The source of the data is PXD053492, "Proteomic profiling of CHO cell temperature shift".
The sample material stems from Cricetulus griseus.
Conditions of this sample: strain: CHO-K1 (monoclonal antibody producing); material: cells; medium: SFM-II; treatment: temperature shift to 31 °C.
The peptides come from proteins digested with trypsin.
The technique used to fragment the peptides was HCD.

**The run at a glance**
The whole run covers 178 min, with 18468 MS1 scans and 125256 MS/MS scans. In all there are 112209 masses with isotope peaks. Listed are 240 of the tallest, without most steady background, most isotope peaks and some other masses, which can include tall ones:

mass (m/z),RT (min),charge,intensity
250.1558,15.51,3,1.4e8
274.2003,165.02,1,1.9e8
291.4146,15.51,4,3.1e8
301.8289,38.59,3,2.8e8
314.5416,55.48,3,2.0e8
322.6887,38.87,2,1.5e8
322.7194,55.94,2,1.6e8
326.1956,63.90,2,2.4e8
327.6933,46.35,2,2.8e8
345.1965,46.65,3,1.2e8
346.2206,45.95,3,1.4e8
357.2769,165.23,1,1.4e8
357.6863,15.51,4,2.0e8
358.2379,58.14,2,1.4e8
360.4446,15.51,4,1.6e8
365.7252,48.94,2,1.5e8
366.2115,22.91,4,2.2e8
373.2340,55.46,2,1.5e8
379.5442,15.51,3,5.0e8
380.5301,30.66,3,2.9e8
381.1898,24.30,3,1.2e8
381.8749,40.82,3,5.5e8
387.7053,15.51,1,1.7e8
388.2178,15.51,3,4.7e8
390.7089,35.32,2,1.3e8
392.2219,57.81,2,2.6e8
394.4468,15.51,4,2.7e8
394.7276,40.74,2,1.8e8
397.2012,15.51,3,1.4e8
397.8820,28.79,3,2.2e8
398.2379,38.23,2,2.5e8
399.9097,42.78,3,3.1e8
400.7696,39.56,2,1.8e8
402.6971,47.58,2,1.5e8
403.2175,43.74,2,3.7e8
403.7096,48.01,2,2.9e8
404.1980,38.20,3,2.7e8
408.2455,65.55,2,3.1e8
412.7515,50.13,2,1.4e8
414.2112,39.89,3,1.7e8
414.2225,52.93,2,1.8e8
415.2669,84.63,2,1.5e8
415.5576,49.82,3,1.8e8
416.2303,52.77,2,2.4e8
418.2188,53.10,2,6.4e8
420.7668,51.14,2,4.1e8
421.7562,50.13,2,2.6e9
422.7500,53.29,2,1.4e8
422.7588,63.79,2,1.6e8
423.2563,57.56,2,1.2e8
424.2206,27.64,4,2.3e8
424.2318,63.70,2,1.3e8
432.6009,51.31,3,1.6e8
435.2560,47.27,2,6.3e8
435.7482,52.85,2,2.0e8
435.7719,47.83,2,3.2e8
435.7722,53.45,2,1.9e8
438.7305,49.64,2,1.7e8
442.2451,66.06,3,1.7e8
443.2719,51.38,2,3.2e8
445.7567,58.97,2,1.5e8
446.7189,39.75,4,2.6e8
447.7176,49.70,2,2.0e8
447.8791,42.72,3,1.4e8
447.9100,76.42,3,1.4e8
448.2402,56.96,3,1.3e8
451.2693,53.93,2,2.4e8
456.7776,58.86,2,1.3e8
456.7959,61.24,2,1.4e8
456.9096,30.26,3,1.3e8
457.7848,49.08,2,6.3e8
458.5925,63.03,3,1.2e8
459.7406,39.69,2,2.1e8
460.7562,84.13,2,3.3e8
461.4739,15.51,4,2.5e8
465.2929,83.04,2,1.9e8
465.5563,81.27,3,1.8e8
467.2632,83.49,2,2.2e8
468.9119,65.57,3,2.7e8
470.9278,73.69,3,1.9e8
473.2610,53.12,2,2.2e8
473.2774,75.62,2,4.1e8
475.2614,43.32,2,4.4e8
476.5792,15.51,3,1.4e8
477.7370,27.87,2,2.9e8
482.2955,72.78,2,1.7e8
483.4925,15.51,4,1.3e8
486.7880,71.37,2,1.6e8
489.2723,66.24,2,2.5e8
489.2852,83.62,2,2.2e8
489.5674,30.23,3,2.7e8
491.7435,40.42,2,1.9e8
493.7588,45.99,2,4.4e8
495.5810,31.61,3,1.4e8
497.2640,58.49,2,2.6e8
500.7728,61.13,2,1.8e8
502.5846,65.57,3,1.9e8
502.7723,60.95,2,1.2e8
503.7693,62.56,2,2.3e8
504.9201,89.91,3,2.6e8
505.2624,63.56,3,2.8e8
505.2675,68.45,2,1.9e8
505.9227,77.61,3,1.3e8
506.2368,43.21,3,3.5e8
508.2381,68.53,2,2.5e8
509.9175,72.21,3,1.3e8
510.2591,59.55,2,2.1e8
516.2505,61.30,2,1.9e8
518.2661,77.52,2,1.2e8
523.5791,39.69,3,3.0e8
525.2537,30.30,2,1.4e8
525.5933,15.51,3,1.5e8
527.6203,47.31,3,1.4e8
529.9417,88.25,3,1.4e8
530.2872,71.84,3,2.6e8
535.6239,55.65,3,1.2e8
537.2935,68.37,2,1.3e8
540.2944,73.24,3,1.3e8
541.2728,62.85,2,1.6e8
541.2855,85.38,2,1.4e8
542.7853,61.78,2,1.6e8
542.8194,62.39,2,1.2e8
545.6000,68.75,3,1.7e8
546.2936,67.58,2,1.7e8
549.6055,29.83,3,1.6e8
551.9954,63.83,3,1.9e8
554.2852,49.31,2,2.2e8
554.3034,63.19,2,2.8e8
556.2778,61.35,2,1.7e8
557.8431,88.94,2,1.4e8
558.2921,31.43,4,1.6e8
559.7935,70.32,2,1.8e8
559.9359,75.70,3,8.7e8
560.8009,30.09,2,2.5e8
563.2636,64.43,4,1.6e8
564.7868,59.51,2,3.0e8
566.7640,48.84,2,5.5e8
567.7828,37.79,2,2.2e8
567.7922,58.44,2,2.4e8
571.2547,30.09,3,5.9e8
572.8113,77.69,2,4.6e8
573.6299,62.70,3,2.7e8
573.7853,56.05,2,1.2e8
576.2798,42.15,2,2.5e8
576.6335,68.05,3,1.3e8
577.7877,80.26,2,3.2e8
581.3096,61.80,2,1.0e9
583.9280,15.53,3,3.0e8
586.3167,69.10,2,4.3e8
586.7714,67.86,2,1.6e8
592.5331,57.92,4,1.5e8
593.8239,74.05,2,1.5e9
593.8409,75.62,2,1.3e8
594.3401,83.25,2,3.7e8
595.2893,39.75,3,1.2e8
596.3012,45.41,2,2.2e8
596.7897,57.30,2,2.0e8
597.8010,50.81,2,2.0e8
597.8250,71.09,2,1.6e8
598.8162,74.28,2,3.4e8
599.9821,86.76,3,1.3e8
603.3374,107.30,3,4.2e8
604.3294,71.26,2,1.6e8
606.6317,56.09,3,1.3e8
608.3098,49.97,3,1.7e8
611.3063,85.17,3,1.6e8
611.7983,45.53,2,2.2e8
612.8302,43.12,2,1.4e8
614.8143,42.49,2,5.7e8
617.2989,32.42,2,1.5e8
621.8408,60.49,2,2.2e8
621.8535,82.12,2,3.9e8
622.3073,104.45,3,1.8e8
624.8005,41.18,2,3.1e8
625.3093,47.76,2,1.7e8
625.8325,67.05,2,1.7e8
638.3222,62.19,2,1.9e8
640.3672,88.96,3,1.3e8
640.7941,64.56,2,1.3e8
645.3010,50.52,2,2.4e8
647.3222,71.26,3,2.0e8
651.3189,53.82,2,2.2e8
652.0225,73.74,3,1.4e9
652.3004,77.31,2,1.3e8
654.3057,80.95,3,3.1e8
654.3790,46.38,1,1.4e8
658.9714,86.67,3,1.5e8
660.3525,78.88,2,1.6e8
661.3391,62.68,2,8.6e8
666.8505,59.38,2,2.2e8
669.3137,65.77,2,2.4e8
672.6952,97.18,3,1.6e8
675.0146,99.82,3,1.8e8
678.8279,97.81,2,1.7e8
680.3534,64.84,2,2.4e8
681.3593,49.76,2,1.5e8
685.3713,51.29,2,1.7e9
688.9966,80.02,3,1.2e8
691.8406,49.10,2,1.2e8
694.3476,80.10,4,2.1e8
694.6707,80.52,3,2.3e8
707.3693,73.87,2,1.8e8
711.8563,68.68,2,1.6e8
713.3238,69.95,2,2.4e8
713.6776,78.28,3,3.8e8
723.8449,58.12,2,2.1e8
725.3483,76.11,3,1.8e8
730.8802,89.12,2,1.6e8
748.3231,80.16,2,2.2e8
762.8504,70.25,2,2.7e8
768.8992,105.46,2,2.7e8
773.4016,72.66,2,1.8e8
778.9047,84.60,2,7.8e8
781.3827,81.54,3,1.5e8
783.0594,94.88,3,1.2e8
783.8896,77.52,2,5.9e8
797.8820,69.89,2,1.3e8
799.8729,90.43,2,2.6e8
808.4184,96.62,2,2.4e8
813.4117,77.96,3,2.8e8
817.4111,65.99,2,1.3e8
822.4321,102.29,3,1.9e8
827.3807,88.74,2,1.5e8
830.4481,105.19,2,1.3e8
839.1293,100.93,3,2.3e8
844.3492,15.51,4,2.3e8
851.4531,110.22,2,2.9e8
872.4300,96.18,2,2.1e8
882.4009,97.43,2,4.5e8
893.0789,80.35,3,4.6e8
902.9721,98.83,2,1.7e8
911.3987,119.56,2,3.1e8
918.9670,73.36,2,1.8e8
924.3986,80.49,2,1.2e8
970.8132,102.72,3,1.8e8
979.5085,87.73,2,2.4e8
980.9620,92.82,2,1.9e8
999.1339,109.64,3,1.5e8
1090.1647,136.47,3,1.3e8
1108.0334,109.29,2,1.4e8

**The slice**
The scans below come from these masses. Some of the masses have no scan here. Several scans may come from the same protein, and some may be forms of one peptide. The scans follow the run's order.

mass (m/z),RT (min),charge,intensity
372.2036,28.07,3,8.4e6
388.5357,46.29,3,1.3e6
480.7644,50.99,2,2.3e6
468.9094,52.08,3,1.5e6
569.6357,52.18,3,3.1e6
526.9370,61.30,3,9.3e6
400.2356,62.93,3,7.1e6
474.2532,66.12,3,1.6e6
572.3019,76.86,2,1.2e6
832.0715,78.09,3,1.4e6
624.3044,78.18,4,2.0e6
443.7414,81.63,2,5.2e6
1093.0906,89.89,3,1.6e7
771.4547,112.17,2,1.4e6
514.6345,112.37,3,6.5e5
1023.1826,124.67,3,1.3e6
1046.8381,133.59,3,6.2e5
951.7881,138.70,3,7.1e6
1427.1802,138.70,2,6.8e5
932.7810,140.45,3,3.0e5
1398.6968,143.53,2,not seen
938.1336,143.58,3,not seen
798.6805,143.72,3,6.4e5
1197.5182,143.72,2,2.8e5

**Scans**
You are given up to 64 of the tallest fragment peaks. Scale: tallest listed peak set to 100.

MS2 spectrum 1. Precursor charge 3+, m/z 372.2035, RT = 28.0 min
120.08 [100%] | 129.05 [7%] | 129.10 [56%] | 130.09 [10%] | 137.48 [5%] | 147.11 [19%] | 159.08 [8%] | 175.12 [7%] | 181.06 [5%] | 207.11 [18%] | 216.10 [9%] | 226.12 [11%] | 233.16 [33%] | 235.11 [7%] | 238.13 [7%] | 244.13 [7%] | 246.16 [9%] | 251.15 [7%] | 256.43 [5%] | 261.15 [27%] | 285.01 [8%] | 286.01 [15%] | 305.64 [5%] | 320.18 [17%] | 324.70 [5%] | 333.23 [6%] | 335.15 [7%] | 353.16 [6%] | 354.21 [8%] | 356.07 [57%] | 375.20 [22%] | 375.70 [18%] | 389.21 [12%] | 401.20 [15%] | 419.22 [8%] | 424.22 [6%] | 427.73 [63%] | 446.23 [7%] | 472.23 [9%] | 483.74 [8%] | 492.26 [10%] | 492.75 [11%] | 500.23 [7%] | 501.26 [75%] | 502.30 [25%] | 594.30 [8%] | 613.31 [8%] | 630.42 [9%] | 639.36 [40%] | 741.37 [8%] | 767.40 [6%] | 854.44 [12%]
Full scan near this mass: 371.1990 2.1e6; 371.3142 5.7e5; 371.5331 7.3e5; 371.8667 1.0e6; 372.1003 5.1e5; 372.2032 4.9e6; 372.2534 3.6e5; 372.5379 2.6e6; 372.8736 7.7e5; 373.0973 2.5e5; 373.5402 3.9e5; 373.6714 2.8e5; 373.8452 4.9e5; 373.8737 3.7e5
ID: IFSQHLQNK
Match confidence: confident, 99%
Source protein: Presequence protease, mitochondrial (Pitrm1, G3GR85)
Peaks accounted for: 120.08 imm F, 129.10 y1-H2O, 130.09 y1-NH3, 147.11 y1, 207.11 int. FS-CO, 216.10 int. SQ, 233.16 a2, 235.11 int. FS, 244.13 y2-NH3, 251.15 int. HL, 261.15 b2, 320.18 y5²⁺, 335.15 int. SQH-H2O, 353.16 int. SQH, 375.70 y6-NH3²⁺, 389.21 y3, 419.22 b7-NH3²⁺, 427.73 b7²⁺, 492.26 y8-H2O²⁺, 492.75 y8-NH3²⁺, 501.26 y8²⁺, 502.30 y4, 613.31 b5, 639.36 y5, 767.40 y6, 854.44 b7

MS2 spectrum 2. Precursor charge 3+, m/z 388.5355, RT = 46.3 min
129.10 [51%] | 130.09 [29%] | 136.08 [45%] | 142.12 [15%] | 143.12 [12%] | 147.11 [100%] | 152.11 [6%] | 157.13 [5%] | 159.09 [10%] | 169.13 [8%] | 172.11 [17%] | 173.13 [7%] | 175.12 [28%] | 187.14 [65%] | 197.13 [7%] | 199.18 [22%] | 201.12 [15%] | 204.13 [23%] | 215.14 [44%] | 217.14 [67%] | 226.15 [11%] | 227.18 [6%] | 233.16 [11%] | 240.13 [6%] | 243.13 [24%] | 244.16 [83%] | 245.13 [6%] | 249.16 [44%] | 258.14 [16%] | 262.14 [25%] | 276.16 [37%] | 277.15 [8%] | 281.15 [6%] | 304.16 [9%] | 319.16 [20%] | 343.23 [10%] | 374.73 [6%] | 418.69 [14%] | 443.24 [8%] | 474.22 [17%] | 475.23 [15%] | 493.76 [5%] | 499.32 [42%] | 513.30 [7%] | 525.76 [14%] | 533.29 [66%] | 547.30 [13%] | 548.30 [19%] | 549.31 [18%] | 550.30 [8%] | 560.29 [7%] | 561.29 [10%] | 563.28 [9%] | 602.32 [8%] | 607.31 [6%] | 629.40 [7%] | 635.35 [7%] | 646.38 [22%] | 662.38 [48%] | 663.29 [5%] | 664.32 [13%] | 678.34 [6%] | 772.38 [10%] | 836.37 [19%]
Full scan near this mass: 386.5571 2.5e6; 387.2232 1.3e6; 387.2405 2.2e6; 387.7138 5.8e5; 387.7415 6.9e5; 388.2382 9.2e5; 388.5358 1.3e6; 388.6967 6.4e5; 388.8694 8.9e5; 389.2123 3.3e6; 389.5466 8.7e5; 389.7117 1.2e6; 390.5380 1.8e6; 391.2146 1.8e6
ID: LTLSM(ox)KPDDK
Match confidence: confident, 99%
Source protein: Presequence protease, mitochondrial (Pitrm1, G3GR85)
Peaks accounted for: 129.10 y1-H2O, 130.09 y1-NH3, 147.11 y1, 187.14 a2, 197.13 b2-H2O, 215.14 b2, 262.14 y2, 418.69 y7²⁺, 443.24 y8-CH4SO²⁺, 474.22 y4, 475.23 y8²⁺, 493.76 y9-CH4SO²⁺, 525.76 y9²⁺, 602.32 y5, 772.38 y7-CH4SO, 836.37 y7

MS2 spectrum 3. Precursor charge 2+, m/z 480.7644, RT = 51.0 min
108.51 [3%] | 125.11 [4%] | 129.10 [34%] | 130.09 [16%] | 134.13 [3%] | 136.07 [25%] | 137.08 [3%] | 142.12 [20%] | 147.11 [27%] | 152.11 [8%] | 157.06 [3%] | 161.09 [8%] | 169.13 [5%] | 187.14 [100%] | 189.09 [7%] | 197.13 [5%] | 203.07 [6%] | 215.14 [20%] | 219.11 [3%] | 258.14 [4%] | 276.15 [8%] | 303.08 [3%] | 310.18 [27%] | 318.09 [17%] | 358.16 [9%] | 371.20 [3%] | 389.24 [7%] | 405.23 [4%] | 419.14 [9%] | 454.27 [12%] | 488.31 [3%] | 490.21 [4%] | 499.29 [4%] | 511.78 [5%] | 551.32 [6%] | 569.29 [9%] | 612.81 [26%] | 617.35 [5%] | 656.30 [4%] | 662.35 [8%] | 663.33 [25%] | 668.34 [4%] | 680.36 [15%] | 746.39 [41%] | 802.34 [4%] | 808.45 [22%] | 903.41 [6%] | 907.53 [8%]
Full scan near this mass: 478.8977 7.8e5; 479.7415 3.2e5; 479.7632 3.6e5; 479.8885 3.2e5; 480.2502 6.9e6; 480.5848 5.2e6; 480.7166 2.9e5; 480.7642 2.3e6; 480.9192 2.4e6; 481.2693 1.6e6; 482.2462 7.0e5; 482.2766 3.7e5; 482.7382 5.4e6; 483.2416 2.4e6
ID: TIEEVIEK
Match confidence: confident, 98%
Source protein: Presequence protease, mitochondrial (Pitrm1, G3GR85)
Peaks accounted for: 129.10 y1-H2O, 130.09 y1-NH3, 147.11 y1, 187.14 a2, 197.13 b2-H2O, 215.14 b2, 258.14 y2-H2O, 276.15 y2, 358.16 int. EEV, 389.24 y3, 488.31 y4, 617.35 y5, 746.39 y6

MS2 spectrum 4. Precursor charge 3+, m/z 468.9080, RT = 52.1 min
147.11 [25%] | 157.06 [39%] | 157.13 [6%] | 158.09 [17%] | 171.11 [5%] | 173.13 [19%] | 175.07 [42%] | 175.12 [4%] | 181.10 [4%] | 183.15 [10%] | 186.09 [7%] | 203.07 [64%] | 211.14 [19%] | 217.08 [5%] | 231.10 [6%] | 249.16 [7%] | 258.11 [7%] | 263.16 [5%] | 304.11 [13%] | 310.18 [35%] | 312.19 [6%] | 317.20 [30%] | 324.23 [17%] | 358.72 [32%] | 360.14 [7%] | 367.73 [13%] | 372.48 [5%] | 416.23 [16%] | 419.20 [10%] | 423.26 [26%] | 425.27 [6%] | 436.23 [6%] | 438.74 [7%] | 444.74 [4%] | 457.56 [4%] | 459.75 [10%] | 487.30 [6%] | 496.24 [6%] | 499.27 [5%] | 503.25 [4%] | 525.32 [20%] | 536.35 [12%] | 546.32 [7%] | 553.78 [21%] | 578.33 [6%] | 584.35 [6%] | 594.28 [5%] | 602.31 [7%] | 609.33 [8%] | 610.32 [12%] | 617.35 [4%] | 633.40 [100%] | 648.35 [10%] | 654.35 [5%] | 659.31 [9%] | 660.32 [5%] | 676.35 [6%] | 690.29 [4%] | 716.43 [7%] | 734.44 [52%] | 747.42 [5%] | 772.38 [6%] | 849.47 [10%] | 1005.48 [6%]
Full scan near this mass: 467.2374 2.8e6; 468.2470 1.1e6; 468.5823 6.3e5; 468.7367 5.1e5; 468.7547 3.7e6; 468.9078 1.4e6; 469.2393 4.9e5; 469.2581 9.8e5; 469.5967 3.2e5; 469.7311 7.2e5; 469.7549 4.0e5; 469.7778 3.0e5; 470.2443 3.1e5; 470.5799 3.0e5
ID: NALTEEVTKPM(ox)R
Match confidence: fairly confident, 90%
Source protein: Dehydrogenase/reductase 7 (LOC100752553, G3IAP8)
Peaks accounted for: 158.09 a2, 175.12 y1, 186.09 b2, 419.20 y3, 438.74 y7²⁺, 503.25 y8²⁺, 553.78 y9²⁺, 578.33 y10-CH4SO²⁺, 584.35 y5-CH4SO, 610.32 y10²⁺, 648.35 y5, 747.42 y6, 1005.48 y8
Probably mixed in: SDTPLIYK, 2+, precursor 468.75. Ions: 147.11 y1, 203.07 b2, 304.11 b3, 310.18 y2, 423.26 y3, 536.35 y4, 633.40 y5, 734.44 y6, 849.47 y7

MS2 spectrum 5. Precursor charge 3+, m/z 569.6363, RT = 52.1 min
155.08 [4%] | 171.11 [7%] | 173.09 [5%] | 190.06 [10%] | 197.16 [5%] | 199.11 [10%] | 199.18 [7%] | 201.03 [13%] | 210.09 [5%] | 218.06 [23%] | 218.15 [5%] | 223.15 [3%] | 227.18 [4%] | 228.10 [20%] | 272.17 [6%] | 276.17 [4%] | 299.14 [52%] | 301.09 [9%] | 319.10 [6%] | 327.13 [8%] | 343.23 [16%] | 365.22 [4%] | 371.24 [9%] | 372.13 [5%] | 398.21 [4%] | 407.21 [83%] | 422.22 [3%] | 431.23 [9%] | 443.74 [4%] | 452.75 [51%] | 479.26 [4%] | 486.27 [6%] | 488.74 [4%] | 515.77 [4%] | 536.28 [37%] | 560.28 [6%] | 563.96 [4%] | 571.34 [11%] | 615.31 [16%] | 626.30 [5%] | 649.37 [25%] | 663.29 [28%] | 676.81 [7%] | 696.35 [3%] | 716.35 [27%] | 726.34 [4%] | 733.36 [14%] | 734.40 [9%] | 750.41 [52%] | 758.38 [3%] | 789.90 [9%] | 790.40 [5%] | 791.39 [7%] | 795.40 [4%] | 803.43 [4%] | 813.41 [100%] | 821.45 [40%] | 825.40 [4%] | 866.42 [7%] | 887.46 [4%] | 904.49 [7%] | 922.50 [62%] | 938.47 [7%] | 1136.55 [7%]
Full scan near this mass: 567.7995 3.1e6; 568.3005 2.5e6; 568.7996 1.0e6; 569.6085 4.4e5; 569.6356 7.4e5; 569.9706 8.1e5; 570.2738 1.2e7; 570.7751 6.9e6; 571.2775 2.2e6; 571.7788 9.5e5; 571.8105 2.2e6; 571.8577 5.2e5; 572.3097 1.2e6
ID: KLITDPTFKPC(cam)QMK
Match confidence: fairly confident, 90%
Source protein: Presequence protease, mitochondrial (Pitrm1, G3GR85)
Peaks accounted for: 560.28 y9-NH3²⁺, 563.96 precursor-NH3³⁺, 571.34 b5, 626.30 y10²⁺, 663.29 y5, 676.81 y11²⁺, 733.36 y12²⁺, 789.90 y13²⁺, 791.39 y6, 938.47 y7, 1136.55 y9
Probably mixed in: GC(cam)TATLGNFAK, 2+, precursor 570.27. Ions: 218.06 b2, 218.15 y2, 365.22 y3, 479.26 y4, 536.28 y5, 649.37 y6, 750.41 y7, 821.45 y8, 922.50 y9

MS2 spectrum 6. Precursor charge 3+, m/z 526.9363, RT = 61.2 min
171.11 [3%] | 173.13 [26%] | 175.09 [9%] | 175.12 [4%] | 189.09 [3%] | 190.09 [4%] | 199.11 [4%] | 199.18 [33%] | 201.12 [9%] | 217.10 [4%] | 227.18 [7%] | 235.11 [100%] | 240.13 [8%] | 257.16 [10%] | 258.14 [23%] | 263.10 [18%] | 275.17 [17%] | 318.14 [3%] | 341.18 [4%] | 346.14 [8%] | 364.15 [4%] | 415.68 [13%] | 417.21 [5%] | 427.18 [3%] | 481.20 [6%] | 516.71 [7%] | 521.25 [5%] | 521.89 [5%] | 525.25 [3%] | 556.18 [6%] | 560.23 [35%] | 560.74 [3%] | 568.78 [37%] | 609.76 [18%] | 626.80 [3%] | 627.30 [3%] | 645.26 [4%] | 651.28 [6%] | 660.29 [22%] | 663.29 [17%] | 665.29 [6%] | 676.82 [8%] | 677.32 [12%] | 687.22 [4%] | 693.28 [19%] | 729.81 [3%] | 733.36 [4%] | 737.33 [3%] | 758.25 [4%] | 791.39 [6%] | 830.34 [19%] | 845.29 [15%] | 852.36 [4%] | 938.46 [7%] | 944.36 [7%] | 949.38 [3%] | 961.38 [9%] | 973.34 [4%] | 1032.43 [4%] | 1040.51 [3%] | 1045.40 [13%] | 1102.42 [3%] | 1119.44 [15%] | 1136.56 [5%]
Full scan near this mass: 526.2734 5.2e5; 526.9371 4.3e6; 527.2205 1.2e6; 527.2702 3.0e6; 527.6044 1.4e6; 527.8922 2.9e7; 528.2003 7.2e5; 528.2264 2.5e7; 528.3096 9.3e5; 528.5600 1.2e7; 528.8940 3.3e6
Relative to scan 5, the neutral mass is about 128.10 Da lighter. Recurring here: that scan's y5, y6, y7, y9, y11²⁺ and y12²⁺.
ID: LITDPTFKPC(cam)QMK
Match confidence: fairly confident, 85%
Also possible: LITDPTFKPC(cam)MQK (doubtful, 10%)
Two adjacent residues could be the other way round.
Source protein: Presequence protease, mitochondrial (Pitrm1, G3GR85)
Fragments explained for the leading candidate: 199.18 a2, 227.18 b2, 568.78 y9²⁺, 663.29 y5, 676.82 y11²⁺, 677.32 y11²⁺ iso1, 733.36 y12²⁺, 791.39 y6, 938.46 y7, 1136.56 y9
Probably mixed in: DFTVSAMHGDMDQK, 3+, precursor 527.89. Ions: 263.10 b2, 275.17 y2, 364.15 b3, 693.28 y6, 830.34 y7, 961.38 y8

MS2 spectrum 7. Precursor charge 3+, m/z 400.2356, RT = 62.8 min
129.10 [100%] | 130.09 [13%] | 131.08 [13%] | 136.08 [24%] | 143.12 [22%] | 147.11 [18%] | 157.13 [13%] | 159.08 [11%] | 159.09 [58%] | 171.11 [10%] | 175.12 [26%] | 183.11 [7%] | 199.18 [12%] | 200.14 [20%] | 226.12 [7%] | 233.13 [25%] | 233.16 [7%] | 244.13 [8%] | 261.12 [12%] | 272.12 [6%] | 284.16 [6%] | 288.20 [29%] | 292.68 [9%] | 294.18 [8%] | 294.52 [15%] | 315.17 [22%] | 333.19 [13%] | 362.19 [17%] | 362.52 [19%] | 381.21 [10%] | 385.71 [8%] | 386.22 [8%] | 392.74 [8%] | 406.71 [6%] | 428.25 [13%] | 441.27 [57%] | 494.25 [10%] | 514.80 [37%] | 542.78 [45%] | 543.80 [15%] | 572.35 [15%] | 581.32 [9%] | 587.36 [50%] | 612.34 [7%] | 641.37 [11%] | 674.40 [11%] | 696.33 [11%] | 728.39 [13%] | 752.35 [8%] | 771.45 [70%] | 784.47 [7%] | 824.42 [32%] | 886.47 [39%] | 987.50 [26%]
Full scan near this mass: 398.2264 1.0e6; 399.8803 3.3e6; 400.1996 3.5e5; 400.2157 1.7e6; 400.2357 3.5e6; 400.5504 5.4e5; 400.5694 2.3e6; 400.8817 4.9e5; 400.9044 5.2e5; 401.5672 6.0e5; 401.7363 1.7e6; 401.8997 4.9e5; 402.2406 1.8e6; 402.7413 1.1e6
ID: IAKDPSWLIR
Match confidence: confident, 99%
Source protein: Presequence protease, mitochondrial (Pitrm1, G3GR85)
Peaks accounted for: 157.13 a2, 159.09 imm W, 175.12 y1, 288.20 y2, 294.18 y4²⁺, 315.17 int. AKD, 386.22 y6²⁺, 428.25 b4, 587.36 y4, 612.34 b6, 674.40 y5, 771.45 y6, 886.47 y7

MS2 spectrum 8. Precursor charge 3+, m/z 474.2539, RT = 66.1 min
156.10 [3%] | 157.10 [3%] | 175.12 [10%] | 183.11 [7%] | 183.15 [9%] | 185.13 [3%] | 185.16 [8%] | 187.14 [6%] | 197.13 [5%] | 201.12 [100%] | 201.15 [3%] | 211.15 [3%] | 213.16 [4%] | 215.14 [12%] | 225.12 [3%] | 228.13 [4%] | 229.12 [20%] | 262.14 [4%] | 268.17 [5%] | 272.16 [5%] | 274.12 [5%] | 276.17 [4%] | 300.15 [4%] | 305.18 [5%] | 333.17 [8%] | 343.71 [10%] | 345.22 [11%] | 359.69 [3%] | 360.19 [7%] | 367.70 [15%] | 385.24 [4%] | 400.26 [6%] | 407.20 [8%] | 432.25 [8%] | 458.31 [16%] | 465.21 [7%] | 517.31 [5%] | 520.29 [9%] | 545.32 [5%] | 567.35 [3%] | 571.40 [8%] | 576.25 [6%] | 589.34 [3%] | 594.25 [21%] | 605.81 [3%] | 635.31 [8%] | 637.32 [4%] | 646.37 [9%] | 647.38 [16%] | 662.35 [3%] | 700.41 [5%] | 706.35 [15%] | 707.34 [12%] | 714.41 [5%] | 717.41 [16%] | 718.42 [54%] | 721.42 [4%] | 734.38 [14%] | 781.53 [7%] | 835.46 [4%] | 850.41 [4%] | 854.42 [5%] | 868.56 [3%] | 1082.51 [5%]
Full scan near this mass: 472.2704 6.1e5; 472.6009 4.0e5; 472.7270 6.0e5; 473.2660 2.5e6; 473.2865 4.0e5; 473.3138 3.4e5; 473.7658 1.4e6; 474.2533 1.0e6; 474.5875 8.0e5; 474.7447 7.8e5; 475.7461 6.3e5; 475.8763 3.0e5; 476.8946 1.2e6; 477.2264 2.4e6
ID: NEDGHSPLLLAVR
Match confidence: fairly confident, 90%
Source protein: asparaginase (Aspg, A0A3L7HLA2)
Peaks accounted for: 175.12 y1, 345.22 y3, 458.31 y4, 571.40 y5, 589.34 y11²⁺, 781.53 y7, 868.56 y8
Probably mixed in: DIATIVADK, 2+, precursor 473.26. Ions: 229.12 b2, 262.14 y2, 300.15 b3, 333.17 y3, 432.25 y4, 646.37 y6, 717.41 y7

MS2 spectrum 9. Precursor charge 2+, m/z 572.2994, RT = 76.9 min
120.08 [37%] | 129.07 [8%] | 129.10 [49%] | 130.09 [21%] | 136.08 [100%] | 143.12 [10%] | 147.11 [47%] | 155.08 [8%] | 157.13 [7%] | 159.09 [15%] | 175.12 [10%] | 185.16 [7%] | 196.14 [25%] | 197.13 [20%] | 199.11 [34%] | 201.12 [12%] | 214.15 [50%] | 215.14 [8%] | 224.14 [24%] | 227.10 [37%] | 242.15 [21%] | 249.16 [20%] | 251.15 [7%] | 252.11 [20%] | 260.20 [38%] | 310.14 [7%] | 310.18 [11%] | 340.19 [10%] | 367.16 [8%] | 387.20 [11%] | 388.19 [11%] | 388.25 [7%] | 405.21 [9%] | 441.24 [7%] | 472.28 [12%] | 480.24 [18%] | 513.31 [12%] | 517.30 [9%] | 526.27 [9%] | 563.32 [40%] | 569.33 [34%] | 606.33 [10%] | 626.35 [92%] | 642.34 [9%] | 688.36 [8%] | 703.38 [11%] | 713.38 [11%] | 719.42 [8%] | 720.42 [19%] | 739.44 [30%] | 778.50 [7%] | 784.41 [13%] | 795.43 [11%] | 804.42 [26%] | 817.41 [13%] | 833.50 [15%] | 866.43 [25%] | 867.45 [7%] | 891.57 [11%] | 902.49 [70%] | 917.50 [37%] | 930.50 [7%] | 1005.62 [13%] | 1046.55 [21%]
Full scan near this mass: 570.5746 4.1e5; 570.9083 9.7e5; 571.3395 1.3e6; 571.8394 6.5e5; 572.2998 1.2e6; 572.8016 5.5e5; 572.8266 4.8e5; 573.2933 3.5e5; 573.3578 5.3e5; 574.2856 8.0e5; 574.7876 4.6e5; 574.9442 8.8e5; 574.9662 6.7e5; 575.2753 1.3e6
ID: PELTWEQLK
Match confidence: fairly confident, 90%
Source protein: Presequence protease, mitochondrial (Pitrm1, G3GR85)
Peaks accounted for: 129.10 y1-H2O, 130.09 y1-NH3, 147.11 y1, 159.09 imm W, 199.11 a2, 227.10 b2, 260.20 y2, 340.19 b3, 388.25 y3, 441.24 b4, 517.30 y4, 703.38 y5, 804.42 y6, 917.50 y7, 1046.55 y8

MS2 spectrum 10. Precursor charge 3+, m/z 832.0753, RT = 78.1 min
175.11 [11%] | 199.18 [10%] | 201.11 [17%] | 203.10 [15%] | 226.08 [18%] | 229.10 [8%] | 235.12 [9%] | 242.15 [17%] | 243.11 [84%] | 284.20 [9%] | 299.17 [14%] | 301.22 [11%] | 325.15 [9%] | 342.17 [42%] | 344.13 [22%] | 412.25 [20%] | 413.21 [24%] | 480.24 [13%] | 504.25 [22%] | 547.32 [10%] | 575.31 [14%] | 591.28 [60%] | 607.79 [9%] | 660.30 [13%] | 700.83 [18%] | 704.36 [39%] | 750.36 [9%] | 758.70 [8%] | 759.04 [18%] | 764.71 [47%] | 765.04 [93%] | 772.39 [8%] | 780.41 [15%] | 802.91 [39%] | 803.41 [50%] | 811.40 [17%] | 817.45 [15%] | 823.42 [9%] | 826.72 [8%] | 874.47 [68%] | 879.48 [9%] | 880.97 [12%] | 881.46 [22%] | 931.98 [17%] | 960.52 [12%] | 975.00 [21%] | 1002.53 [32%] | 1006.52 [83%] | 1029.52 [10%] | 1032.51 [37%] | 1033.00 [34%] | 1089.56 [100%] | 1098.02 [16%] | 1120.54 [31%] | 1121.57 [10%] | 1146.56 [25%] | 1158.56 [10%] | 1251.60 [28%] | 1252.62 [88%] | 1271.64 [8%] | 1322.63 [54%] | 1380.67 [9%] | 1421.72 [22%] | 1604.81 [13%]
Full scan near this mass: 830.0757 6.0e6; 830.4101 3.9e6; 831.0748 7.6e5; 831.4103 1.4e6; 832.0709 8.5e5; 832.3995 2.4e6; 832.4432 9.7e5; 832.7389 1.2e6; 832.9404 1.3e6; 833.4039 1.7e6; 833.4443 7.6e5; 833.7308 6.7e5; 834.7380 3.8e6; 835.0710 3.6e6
ID: TTPMDSTGVPHVLEHTVLC(cam)GSQK
Match confidence: fairly confident, 90%
Source protein: Presequence protease, mitochondrial (Pitrm1, G3GR85)
Peaks accounted for: 175.11 a2, 203.10 b2, 764.71 y21³⁺, 765.04 y21³⁺ iso1, 802.91 y14²⁺, 803.41 y14²⁺ iso1, 880.97 y16²⁺, 975.00 y18²⁺, 1029.52 y9, 1032.51 y19²⁺, 1098.02 y20²⁺, 1146.56 y21²⁺, 1158.56 y10, 1271.64 y11, 1604.81 y14
Probably mixed in: LGLQYSQGLISGSNAR, 2+, precursor 832.44. Ions: 284.20 b3, 412.25 b4, 504.25 y5, 591.28 y6, 704.36 y7, 817.45 y8, 874.47 y9, 960.52 b9, 1002.53 y10, 1089.56 y11, 1252.62 y12

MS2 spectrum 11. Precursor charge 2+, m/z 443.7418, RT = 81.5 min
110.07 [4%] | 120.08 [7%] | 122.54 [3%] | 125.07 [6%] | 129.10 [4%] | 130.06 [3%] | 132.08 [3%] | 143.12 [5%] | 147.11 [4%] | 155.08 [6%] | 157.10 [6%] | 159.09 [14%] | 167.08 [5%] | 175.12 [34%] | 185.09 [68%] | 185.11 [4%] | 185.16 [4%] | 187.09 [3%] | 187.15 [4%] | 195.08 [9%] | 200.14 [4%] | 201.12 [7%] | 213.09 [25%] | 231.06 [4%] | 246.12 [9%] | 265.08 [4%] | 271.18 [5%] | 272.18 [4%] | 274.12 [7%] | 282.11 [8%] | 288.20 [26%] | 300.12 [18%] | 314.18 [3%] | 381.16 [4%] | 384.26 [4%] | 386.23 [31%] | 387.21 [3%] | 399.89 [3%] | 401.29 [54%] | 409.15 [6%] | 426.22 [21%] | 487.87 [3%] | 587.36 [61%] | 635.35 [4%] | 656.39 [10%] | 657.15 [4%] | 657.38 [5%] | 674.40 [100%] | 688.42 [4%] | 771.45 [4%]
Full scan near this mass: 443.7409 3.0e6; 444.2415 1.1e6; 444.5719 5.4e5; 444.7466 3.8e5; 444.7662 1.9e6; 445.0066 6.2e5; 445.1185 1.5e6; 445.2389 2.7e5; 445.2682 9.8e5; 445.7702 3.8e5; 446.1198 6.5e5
Compared with scan 7, the neutral mass is about 312.22 Da lighter. Shared peaks include scan 7's y1, y2, y4, y5, y6 and y6²⁺. Moved by the same mass: scan 7's b6 to 300.12 (b3 here).
ID: DPSWLIR
Match confidence: confident, 99%
Source protein: Presequence protease, mitochondrial (Pitrm1, G3GR85)
Peaks accounted for: 159.09 imm W, 175.12 y1, 185.09 a2, 195.08 b2-H2O, 213.09 b2, 246.12 int. SW-CO, 271.18 y2-NH3, 274.12 int. SW, 282.11 b3-H2O, 288.20 y2, 300.12 b3, 384.26 y3-NH3, 386.23 y6²⁺, 401.29 y3, 587.36 y4, 656.39 y5-H2O, 674.40 y5, 771.45 y6

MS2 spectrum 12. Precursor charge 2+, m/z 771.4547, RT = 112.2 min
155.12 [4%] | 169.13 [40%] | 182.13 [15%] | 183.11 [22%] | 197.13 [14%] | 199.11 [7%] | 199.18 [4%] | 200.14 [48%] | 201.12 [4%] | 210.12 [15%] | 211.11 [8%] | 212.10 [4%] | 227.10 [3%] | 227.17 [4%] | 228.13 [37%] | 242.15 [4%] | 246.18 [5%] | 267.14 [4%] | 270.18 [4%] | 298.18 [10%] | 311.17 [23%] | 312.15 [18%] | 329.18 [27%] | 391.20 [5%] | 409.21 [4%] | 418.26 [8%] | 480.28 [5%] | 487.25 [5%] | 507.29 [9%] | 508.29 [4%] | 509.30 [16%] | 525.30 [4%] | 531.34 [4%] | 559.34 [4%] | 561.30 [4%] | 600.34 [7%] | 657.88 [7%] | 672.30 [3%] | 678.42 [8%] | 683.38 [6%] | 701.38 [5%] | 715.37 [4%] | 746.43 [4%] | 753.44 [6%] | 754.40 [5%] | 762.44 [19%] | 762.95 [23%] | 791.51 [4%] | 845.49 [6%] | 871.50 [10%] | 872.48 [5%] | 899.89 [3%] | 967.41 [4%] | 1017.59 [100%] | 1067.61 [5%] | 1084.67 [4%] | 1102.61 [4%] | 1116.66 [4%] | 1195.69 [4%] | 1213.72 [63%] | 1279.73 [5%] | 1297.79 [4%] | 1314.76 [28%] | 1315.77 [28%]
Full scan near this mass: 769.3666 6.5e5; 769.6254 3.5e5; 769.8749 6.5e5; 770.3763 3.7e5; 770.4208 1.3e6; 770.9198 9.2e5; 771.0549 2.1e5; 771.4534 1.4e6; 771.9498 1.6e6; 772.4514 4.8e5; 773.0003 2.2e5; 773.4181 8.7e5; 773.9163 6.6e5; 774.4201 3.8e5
ID: QVTPVPELFLTAVK
Match confidence: fairly confident, 90%
Source protein: Presequence protease, mitochondrial (Pitrm1, G3GR85)
Peaks accounted for: 169.13 int. PV-CO, 183.11 int. VT-H2O, 197.13 int. PV, 199.11 int. TP, 200.14 a2, 201.12 int. VT, 210.12 b2-H2O, 211.11 b2-NH3, 227.10 int. PE, 228.13 b2, 246.18 y2, 298.18 int. VTP, 311.17 b3-H2O, 312.15 b3-NH3, 329.18 b3, 409.21 b4-NH3, 418.26 y4, 487.25 int. PELF, 507.29 b5-H2O, 509.30 y9²⁺, 525.30 b5, 531.34 y5, 600.34 int. PELFL, 657.88 y12²⁺, 678.42 y6, 683.38 int. PVPELF, 701.38 int. PELFLT, 762.44 precursor-H2O²⁺, 762.95 precursor-H2O²⁺ iso1, 791.51 y7, 1017.59 y9, 1116.66 y10, 1195.69 y11-H2O, 1213.72 y11, 1314.76 y12, 1315.77 y12 iso1

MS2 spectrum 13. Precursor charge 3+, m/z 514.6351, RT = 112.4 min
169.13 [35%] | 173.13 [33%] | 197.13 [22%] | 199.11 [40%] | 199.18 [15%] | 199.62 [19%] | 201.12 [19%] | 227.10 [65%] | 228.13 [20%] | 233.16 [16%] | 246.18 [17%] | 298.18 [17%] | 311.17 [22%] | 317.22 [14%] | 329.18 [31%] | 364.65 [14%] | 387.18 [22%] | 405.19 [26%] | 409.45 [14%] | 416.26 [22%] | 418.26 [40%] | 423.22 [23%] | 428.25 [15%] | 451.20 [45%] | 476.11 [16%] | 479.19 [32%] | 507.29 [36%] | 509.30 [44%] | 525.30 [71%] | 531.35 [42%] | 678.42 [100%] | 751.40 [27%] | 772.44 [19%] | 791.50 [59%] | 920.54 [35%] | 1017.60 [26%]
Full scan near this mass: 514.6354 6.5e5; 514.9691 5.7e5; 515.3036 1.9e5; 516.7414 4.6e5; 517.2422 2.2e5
The same neutral mass as scan 12, in a different charge state and at about the same time. The peaks in common include scan 12's b5, y2, y4, y5, y6, y7, y9 and y9²⁺.
ID: QVTPVPELFLTAVK
Match confidence: confident, 99%
Source protein: Presequence protease, mitochondrial (Pitrm1, G3GR85)
Peaks accounted for: 169.13 int. PV-CO, 197.13 int. PV, 199.11 int. TP, 201.12 y4-NH3²⁺, 227.10 int. PE, 228.13 b2, 246.18 y2, 298.18 int. VTP, 311.17 b3-H2O, 317.22 y3, 329.18 b3, 418.26 y4, 507.29 b5-H2O, 509.30 y9²⁺, 525.30 b5, 531.35 y5, 678.42 y6, 751.40 b7, 791.50 y7, 920.54 y8, 1017.60 y9

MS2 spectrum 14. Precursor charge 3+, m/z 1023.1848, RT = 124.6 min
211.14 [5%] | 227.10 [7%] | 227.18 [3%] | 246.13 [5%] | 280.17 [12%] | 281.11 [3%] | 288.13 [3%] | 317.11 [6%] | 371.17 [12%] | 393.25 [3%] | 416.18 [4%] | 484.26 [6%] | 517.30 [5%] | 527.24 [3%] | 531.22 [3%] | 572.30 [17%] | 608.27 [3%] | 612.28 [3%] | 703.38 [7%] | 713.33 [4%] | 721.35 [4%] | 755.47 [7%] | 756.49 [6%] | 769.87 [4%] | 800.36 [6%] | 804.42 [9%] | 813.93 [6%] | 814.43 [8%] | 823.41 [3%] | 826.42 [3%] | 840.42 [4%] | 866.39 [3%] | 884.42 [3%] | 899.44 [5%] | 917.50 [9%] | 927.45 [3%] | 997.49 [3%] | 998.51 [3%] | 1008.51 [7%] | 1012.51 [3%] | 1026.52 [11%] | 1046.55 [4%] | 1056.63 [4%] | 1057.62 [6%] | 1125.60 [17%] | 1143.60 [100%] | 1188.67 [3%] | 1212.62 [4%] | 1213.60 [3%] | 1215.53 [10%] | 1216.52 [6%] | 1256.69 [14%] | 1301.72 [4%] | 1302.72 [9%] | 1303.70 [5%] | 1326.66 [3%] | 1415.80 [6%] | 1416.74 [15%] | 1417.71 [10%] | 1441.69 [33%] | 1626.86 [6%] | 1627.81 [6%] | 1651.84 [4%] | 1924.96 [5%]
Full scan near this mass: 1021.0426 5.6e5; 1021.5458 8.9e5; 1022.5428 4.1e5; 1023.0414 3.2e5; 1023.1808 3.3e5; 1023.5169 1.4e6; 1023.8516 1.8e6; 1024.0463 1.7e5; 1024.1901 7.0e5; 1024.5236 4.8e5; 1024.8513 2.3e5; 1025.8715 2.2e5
Relative to scan 9, the neutral mass is about 1923.95 Da heavier. The peaks in common include scan 9's y4, y5, y6, y7 and y8.
ID: LLPDHTYSVVSGGDPLC(cam)IPELTWEQLK
Match confidence: confident, 99%
Source protein: Presequence protease, mitochondrial (Pitrm1, G3GR85)
Peaks accounted for: 211.14 int. LP, 227.10 int. PE, 227.18 b2, 288.13 int. TW, 317.11 int. SGGD, 371.17 int. PLC(cam), 484.26 int. PLC(cam)I, 517.30 y4, 572.30 y9²⁺, 703.38 y5, 721.35 b14²⁺, 769.87 b15²⁺, 804.42 y6, 813.93 y13²⁺, 814.43 y13²⁺ iso1, 826.42 b16²⁺, 840.42 b7, 917.50 y7, 927.45 b8, 1008.51 b9-H2O, 1012.51 y18-H2O²⁺, 1026.52 b9, 1046.55 y8, 1125.60 b10, 1143.60 y9, 1212.62 b11, 1256.69 y10, 1326.66 b13, 1416.74 y11, 1441.69 b14, 1626.86 y13, 1651.84 b16, 1924.96 b18

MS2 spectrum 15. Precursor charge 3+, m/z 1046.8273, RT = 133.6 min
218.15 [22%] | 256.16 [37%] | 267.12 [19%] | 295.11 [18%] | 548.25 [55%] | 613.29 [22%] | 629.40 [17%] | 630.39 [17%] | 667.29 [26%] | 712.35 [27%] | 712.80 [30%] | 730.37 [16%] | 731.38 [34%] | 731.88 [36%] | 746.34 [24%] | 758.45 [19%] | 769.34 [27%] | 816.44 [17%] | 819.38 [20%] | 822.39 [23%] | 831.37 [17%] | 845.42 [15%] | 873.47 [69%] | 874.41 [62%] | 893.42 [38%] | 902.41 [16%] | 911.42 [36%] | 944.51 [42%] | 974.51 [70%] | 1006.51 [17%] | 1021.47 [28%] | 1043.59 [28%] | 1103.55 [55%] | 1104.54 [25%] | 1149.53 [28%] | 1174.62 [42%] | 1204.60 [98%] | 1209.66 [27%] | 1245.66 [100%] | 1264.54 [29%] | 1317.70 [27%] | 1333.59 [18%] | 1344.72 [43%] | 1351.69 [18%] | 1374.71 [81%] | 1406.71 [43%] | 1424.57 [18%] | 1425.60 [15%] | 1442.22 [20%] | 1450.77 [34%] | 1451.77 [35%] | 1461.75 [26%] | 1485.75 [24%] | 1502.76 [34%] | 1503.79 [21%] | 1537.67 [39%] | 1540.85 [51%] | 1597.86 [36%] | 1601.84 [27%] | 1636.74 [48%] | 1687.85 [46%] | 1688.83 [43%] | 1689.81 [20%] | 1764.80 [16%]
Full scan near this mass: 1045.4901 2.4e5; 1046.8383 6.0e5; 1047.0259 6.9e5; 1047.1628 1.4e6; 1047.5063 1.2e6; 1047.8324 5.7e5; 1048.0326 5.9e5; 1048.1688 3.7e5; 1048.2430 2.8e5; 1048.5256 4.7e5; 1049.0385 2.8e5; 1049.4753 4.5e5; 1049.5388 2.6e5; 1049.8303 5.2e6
ID: ERFDPTQFQDC(cam)IVQGLTETGADLEAVAK
Match confidence: fairly confident, 90%
Source protein: xanthine dehydrogenase (I79_014624, G3HUL2)
Peaks accounted for: 218.15 y2, 548.25 b4, 630.39 y6, 712.80 b11²⁺, 746.34 b6, 769.34 b12²⁺, 816.44 y8, 873.47 y9, 874.41 b7, 902.41 b15-H2O²⁺, 911.42 b15²⁺, 974.51 y10, 1021.47 b8, 1103.55 y11, 1149.53 b9, 1204.60 y12, 1264.54 b10, 1317.70 y13, 1374.71 y14, 1424.57 b11, 1485.75 y15-NH3, 1502.76 y15, 1537.67 b12, 1601.84 y16, 1636.74 b13, 1764.80 b14
Probably mixed in: YMNSGPVVAMVWEGLNVVK, 2+, precursor 1047.03. Ions: 295.11 b2, 629.40 y6, 944.51 y8, 1043.59 y9, 1174.62 y10, 1245.66 y11, 1540.85 y14, 1597.86 y15

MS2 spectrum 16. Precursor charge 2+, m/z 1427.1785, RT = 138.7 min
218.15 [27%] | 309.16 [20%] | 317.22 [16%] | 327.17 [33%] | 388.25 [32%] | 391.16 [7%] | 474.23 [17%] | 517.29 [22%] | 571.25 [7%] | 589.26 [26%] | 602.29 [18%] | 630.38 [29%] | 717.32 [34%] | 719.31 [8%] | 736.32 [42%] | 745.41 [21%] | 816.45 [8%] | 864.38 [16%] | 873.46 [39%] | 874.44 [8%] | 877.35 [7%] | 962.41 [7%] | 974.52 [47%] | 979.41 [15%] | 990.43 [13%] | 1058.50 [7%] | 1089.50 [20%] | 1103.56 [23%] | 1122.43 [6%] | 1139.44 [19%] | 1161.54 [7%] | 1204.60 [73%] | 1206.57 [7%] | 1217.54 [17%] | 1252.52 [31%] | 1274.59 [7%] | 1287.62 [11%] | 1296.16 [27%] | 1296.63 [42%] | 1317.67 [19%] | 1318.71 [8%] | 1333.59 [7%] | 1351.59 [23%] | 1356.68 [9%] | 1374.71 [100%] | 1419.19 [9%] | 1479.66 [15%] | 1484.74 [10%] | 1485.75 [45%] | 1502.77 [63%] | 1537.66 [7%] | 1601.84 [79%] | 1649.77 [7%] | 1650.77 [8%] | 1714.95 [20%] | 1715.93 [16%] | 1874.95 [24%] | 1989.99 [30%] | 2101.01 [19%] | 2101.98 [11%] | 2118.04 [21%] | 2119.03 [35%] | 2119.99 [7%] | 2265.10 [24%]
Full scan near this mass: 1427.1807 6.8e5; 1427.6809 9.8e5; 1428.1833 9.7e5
Against scan 15, the neutral mass is about 285.12 Da lighter. The peaks in common include scan 15's y9, y10, y11, y12, y13, y14, y15 and y16. Moved by the same mass: that scan's b10 to 979.41 (b8 here), b11 to 1139.44 (b9 here), b14 to 1479.66 (b12 here).
ID: FDPTQFQDC(cam)IVQGLTETGADLEAVAK
Match confidence: confident, 99%
Source protein: xanthine dehydrogenase (I79_014624, G3HUL2)
Peaks accounted for: 218.15 y2, 309.16 int. PTQ-H2O, 317.22 y3, 327.17 int. PTQ, 388.25 y4, 391.16 int. FQD, 474.23 int. PTQF, 517.29 y5, 571.25 b5-H2O, 589.26 b5, 602.29 int. PTQFQ, 630.38 y6, 717.32 int. PTQFQD, 719.31 b6-NH3, 736.32 b6, 745.41 y7, 816.45 y8, 864.38 b7, 873.46 y9, 974.52 y10, 979.41 b8, 1103.56 y11, 1122.43 b9-NH3, 1139.44 b9, 1204.60 y12, 1252.52 b10, 1287.62 y24-NH3²⁺, 1296.16 y24²⁺, 1317.67 y13, 1333.59 b11-H2O, 1351.59 b11, 1356.68 y14-H2O, 1374.71 y14, 1479.66 b12, 1484.74 y15-H2O, 1485.75 y15-NH3, 1502.77 y15, 1601.84 y16, 1649.77 b14, 1650.77 b14 iso1, 1874.95 y18, 1989.99 y19, 2101.01 y20-NH3, 2118.04 y20, 2119.03 y20 iso1, 2265.10 y21

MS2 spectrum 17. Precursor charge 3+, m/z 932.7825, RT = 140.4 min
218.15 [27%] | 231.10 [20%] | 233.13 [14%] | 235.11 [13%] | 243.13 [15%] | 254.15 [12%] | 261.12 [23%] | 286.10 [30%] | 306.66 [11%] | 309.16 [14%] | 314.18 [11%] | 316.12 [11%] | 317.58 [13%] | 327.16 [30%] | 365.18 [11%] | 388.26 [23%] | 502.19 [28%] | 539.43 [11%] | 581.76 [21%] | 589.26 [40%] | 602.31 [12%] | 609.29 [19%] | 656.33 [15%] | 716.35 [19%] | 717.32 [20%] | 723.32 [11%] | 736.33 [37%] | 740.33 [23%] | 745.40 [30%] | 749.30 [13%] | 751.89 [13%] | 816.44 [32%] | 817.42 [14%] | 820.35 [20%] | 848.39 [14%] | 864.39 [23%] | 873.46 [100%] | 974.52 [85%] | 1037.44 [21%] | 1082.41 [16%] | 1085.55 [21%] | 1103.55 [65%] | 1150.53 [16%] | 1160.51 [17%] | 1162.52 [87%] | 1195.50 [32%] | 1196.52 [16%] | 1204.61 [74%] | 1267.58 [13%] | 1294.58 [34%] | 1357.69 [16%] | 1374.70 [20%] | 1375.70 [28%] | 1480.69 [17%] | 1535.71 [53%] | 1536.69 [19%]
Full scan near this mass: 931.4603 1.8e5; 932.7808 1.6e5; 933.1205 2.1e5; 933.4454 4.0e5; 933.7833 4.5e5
Relative to scan 16, this peptide measures about 57.02 Da lighter. The peaks in common include scan 16's y4, y7, y8, y9, y10, y11, y12 and y14. Shifted by that mass: scan 16's b9 to 1082.41, b10 to 1195.50, b11 to 1294.58.
ID: FDPTQFQDCIVQGLTETGADLEAVAK
Match confidence: confident, 99%
Source protein: xanthine dehydrogenase (I79_014624, G3HUL2)
Peaks accounted for: 218.15 y2, 231.10 int. TE, 235.11 a2, 243.13 int. LE, 309.16 int. PTQ-H2O, 327.16 int. PTQ, 388.26 y4, 589.26 b5, 736.33 b6, 745.40 y7, 751.89 y15²⁺, 816.44 y8, 864.39 b7, 873.46 y9, 974.52 y10, 1082.41 b9, 1085.55 y11-H2O, 1103.55 y11, 1195.50 b10, 1204.61 y12, 1294.58 b11, 1357.69 y14-NH3, 1374.70 y14, 1375.70 y14 iso1

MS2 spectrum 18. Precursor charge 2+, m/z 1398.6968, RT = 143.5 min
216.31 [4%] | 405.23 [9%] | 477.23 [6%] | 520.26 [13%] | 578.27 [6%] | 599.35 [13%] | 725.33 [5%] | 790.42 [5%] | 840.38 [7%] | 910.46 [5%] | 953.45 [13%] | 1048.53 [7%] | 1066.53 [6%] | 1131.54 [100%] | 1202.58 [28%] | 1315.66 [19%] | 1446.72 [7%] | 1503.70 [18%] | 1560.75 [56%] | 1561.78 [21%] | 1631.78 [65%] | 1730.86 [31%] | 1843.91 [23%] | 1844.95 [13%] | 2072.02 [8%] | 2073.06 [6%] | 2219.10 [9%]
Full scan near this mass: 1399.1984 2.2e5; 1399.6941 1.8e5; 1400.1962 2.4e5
ID: YAETLFDILVAGGMLAPGGTLADDVMR
Match confidence: confident, 99%
Source protein: xanthine dehydrogenase (I79_014624, G3HUL2)
Peaks accounted for: 405.23 y3, 477.23 int. TLFD, 520.26 y4, 578.27 b5, 840.38 b7, 953.45 b8, 1048.53 b9-H2O, 1066.53 b9, 1131.54 y11, 1202.58 y12, 1315.66 y13, 1446.72 y14, 1503.70 y15, 1560.75 y16, 1631.78 y17, 1730.86 y18, 1843.91 y19, 2072.02 y21, 2073.06 b21-H2O, 2219.10 y22

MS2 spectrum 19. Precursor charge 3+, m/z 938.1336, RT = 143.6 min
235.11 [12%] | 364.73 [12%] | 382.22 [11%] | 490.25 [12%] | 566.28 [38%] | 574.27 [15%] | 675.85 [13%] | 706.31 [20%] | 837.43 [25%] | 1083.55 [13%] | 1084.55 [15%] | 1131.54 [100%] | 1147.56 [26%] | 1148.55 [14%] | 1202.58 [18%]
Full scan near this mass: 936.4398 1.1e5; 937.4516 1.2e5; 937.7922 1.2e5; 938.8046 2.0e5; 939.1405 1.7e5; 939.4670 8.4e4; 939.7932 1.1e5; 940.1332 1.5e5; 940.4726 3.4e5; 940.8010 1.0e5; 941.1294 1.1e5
ID: YAETLFDILVAGGM(ox)LAPGGTLADDVMR
Match confidence: tentative, 60%
Source protein: xanthine dehydrogenase (I79_014624, G3HUL2), if the peptide is right
Peaks accounted for: 235.11 b2, 566.28 y11²⁺, 706.31 y6, 1131.54 y11, 1202.58 y12

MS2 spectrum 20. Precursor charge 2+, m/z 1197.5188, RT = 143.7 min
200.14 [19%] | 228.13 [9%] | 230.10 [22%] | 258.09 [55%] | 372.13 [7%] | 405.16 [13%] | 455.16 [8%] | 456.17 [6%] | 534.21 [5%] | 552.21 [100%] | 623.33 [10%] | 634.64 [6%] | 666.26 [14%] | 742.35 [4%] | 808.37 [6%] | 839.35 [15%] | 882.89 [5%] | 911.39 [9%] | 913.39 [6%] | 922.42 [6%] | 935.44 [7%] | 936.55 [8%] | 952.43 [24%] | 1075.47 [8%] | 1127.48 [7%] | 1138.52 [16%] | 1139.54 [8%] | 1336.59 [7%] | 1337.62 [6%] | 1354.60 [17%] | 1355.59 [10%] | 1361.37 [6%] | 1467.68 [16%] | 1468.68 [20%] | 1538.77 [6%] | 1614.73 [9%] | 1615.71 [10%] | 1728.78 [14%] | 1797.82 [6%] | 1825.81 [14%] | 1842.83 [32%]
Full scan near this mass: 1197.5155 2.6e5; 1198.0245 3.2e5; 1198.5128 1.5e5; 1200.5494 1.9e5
ID: NLPDMMHLWSEIFNNPC(cam)FE
Match confidence: confident, 99%
Source protein: Presequence protease, mitochondrial (Pitrm1, G3GR85)
Peaks accounted for: 200.14 a2, 228.13 b2, 230.10 int. PC(cam)-CO, 258.09 int. PC(cam), 372.13 int. NPC(cam), 405.16 int. PC(cam)F, 455.16 y3, 534.21 y4-H2O, 552.21 y4, 666.26 y5, 839.35 b7, 952.43 b8, 1138.52 b9, 1336.59 b11-H2O, 1354.60 b11, 1467.68 b12, 1468.68 b12 iso1, 1614.73 b13, 1728.78 b14, 1825.81 b15-NH3, 1842.83 b15

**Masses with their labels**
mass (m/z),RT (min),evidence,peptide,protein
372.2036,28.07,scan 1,IFSQHLQNK,Pitrm1
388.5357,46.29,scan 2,LTLSM(ox)KPDDK,Pitrm1
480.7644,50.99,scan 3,TIEEVIEK,Pitrm1
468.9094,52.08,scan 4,NALTEEVTKPM(ox)R,Dehydrogenase/reductase 7 (G3IAP8)
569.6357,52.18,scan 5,KLITDPTFKPC(cam)QMK,Pitrm1
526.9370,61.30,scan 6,LITDPTFKPC(cam)QMK,Pitrm1
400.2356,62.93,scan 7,IAKDPSWLIR,Pitrm1
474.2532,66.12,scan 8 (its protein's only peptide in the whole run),NEDGHSPLLLAVR,Aspg (rests on one peptide)
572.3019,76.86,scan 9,PELTWEQLK,Pitrm1
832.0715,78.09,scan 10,TTPMDSTGVPHVLEHTVLC(cam)GSQK,Pitrm1
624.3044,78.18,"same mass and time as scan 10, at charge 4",TTPMDSTGVPHVLEHTVLC(cam)GSQK,Pitrm1
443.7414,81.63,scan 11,DPSWLIR,Pitrm1
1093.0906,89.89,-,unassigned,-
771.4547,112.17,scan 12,QVTPVPELFLTAVK,Pitrm1
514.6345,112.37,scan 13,QVTPVPELFLTAVK,Pitrm1
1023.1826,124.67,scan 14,LLPDHTYSVVSGGDPLC(cam)IPELTWEQLK,Pitrm1
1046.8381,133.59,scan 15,ERFDPTQFQDC(cam)IVQGLTETGADLEAVAK,xanthine dehydrogenase (G3HUL2)
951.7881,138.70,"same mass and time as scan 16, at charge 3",FDPTQFQDC(cam)IVQGLTETGADLEAVAK,xanthine dehydrogenase (G3HUL2)
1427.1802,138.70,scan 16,FDPTQFQDC(cam)IVQGLTETGADLEAVAK,xanthine dehydrogenase (G3HUL2)
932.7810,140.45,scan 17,FDPTQFQDCIVQGLTETGADLEAVAK,xanthine dehydrogenase (G3HUL2)
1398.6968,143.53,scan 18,YAETLFDILVAGGMLAPGGTLADDVMR,xanthine dehydrogenase (G3HUL2)
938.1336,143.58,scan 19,YAETLFDILVAGGM(ox)LAPGGTLADDVMR (uncertain),"xanthine dehydrogenase (G3HUL2), if the peptide is right"
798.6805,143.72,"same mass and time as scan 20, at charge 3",NLPDMMHLWSEIFNNPC(cam)FE,Pitrm1
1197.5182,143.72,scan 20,NLPDMMHLWSEIFNNPC(cam)FE,Pitrm1

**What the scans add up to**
- Scans 1, 2, 3, 5, 6, 7, 9, 10, 11, 12, 13, 14 and 20: 12 peptides of Presequence protease, mitochondrial (Pitrm1, G3GR85). These scans cover residues 53-66, 94-116, 216-251, 411-418, 500-509, 676-694, 840-853 and 1027-1036 of its 1036 residues.
- Scans 15, 16, 17 and 18: 3 peptides of xanthine dehydrogenase (I79_014624, G3HUL2). These scans cover residues 2854-2881 and 2895-2921 of its 3236 residues. Scan 19 may belong here too.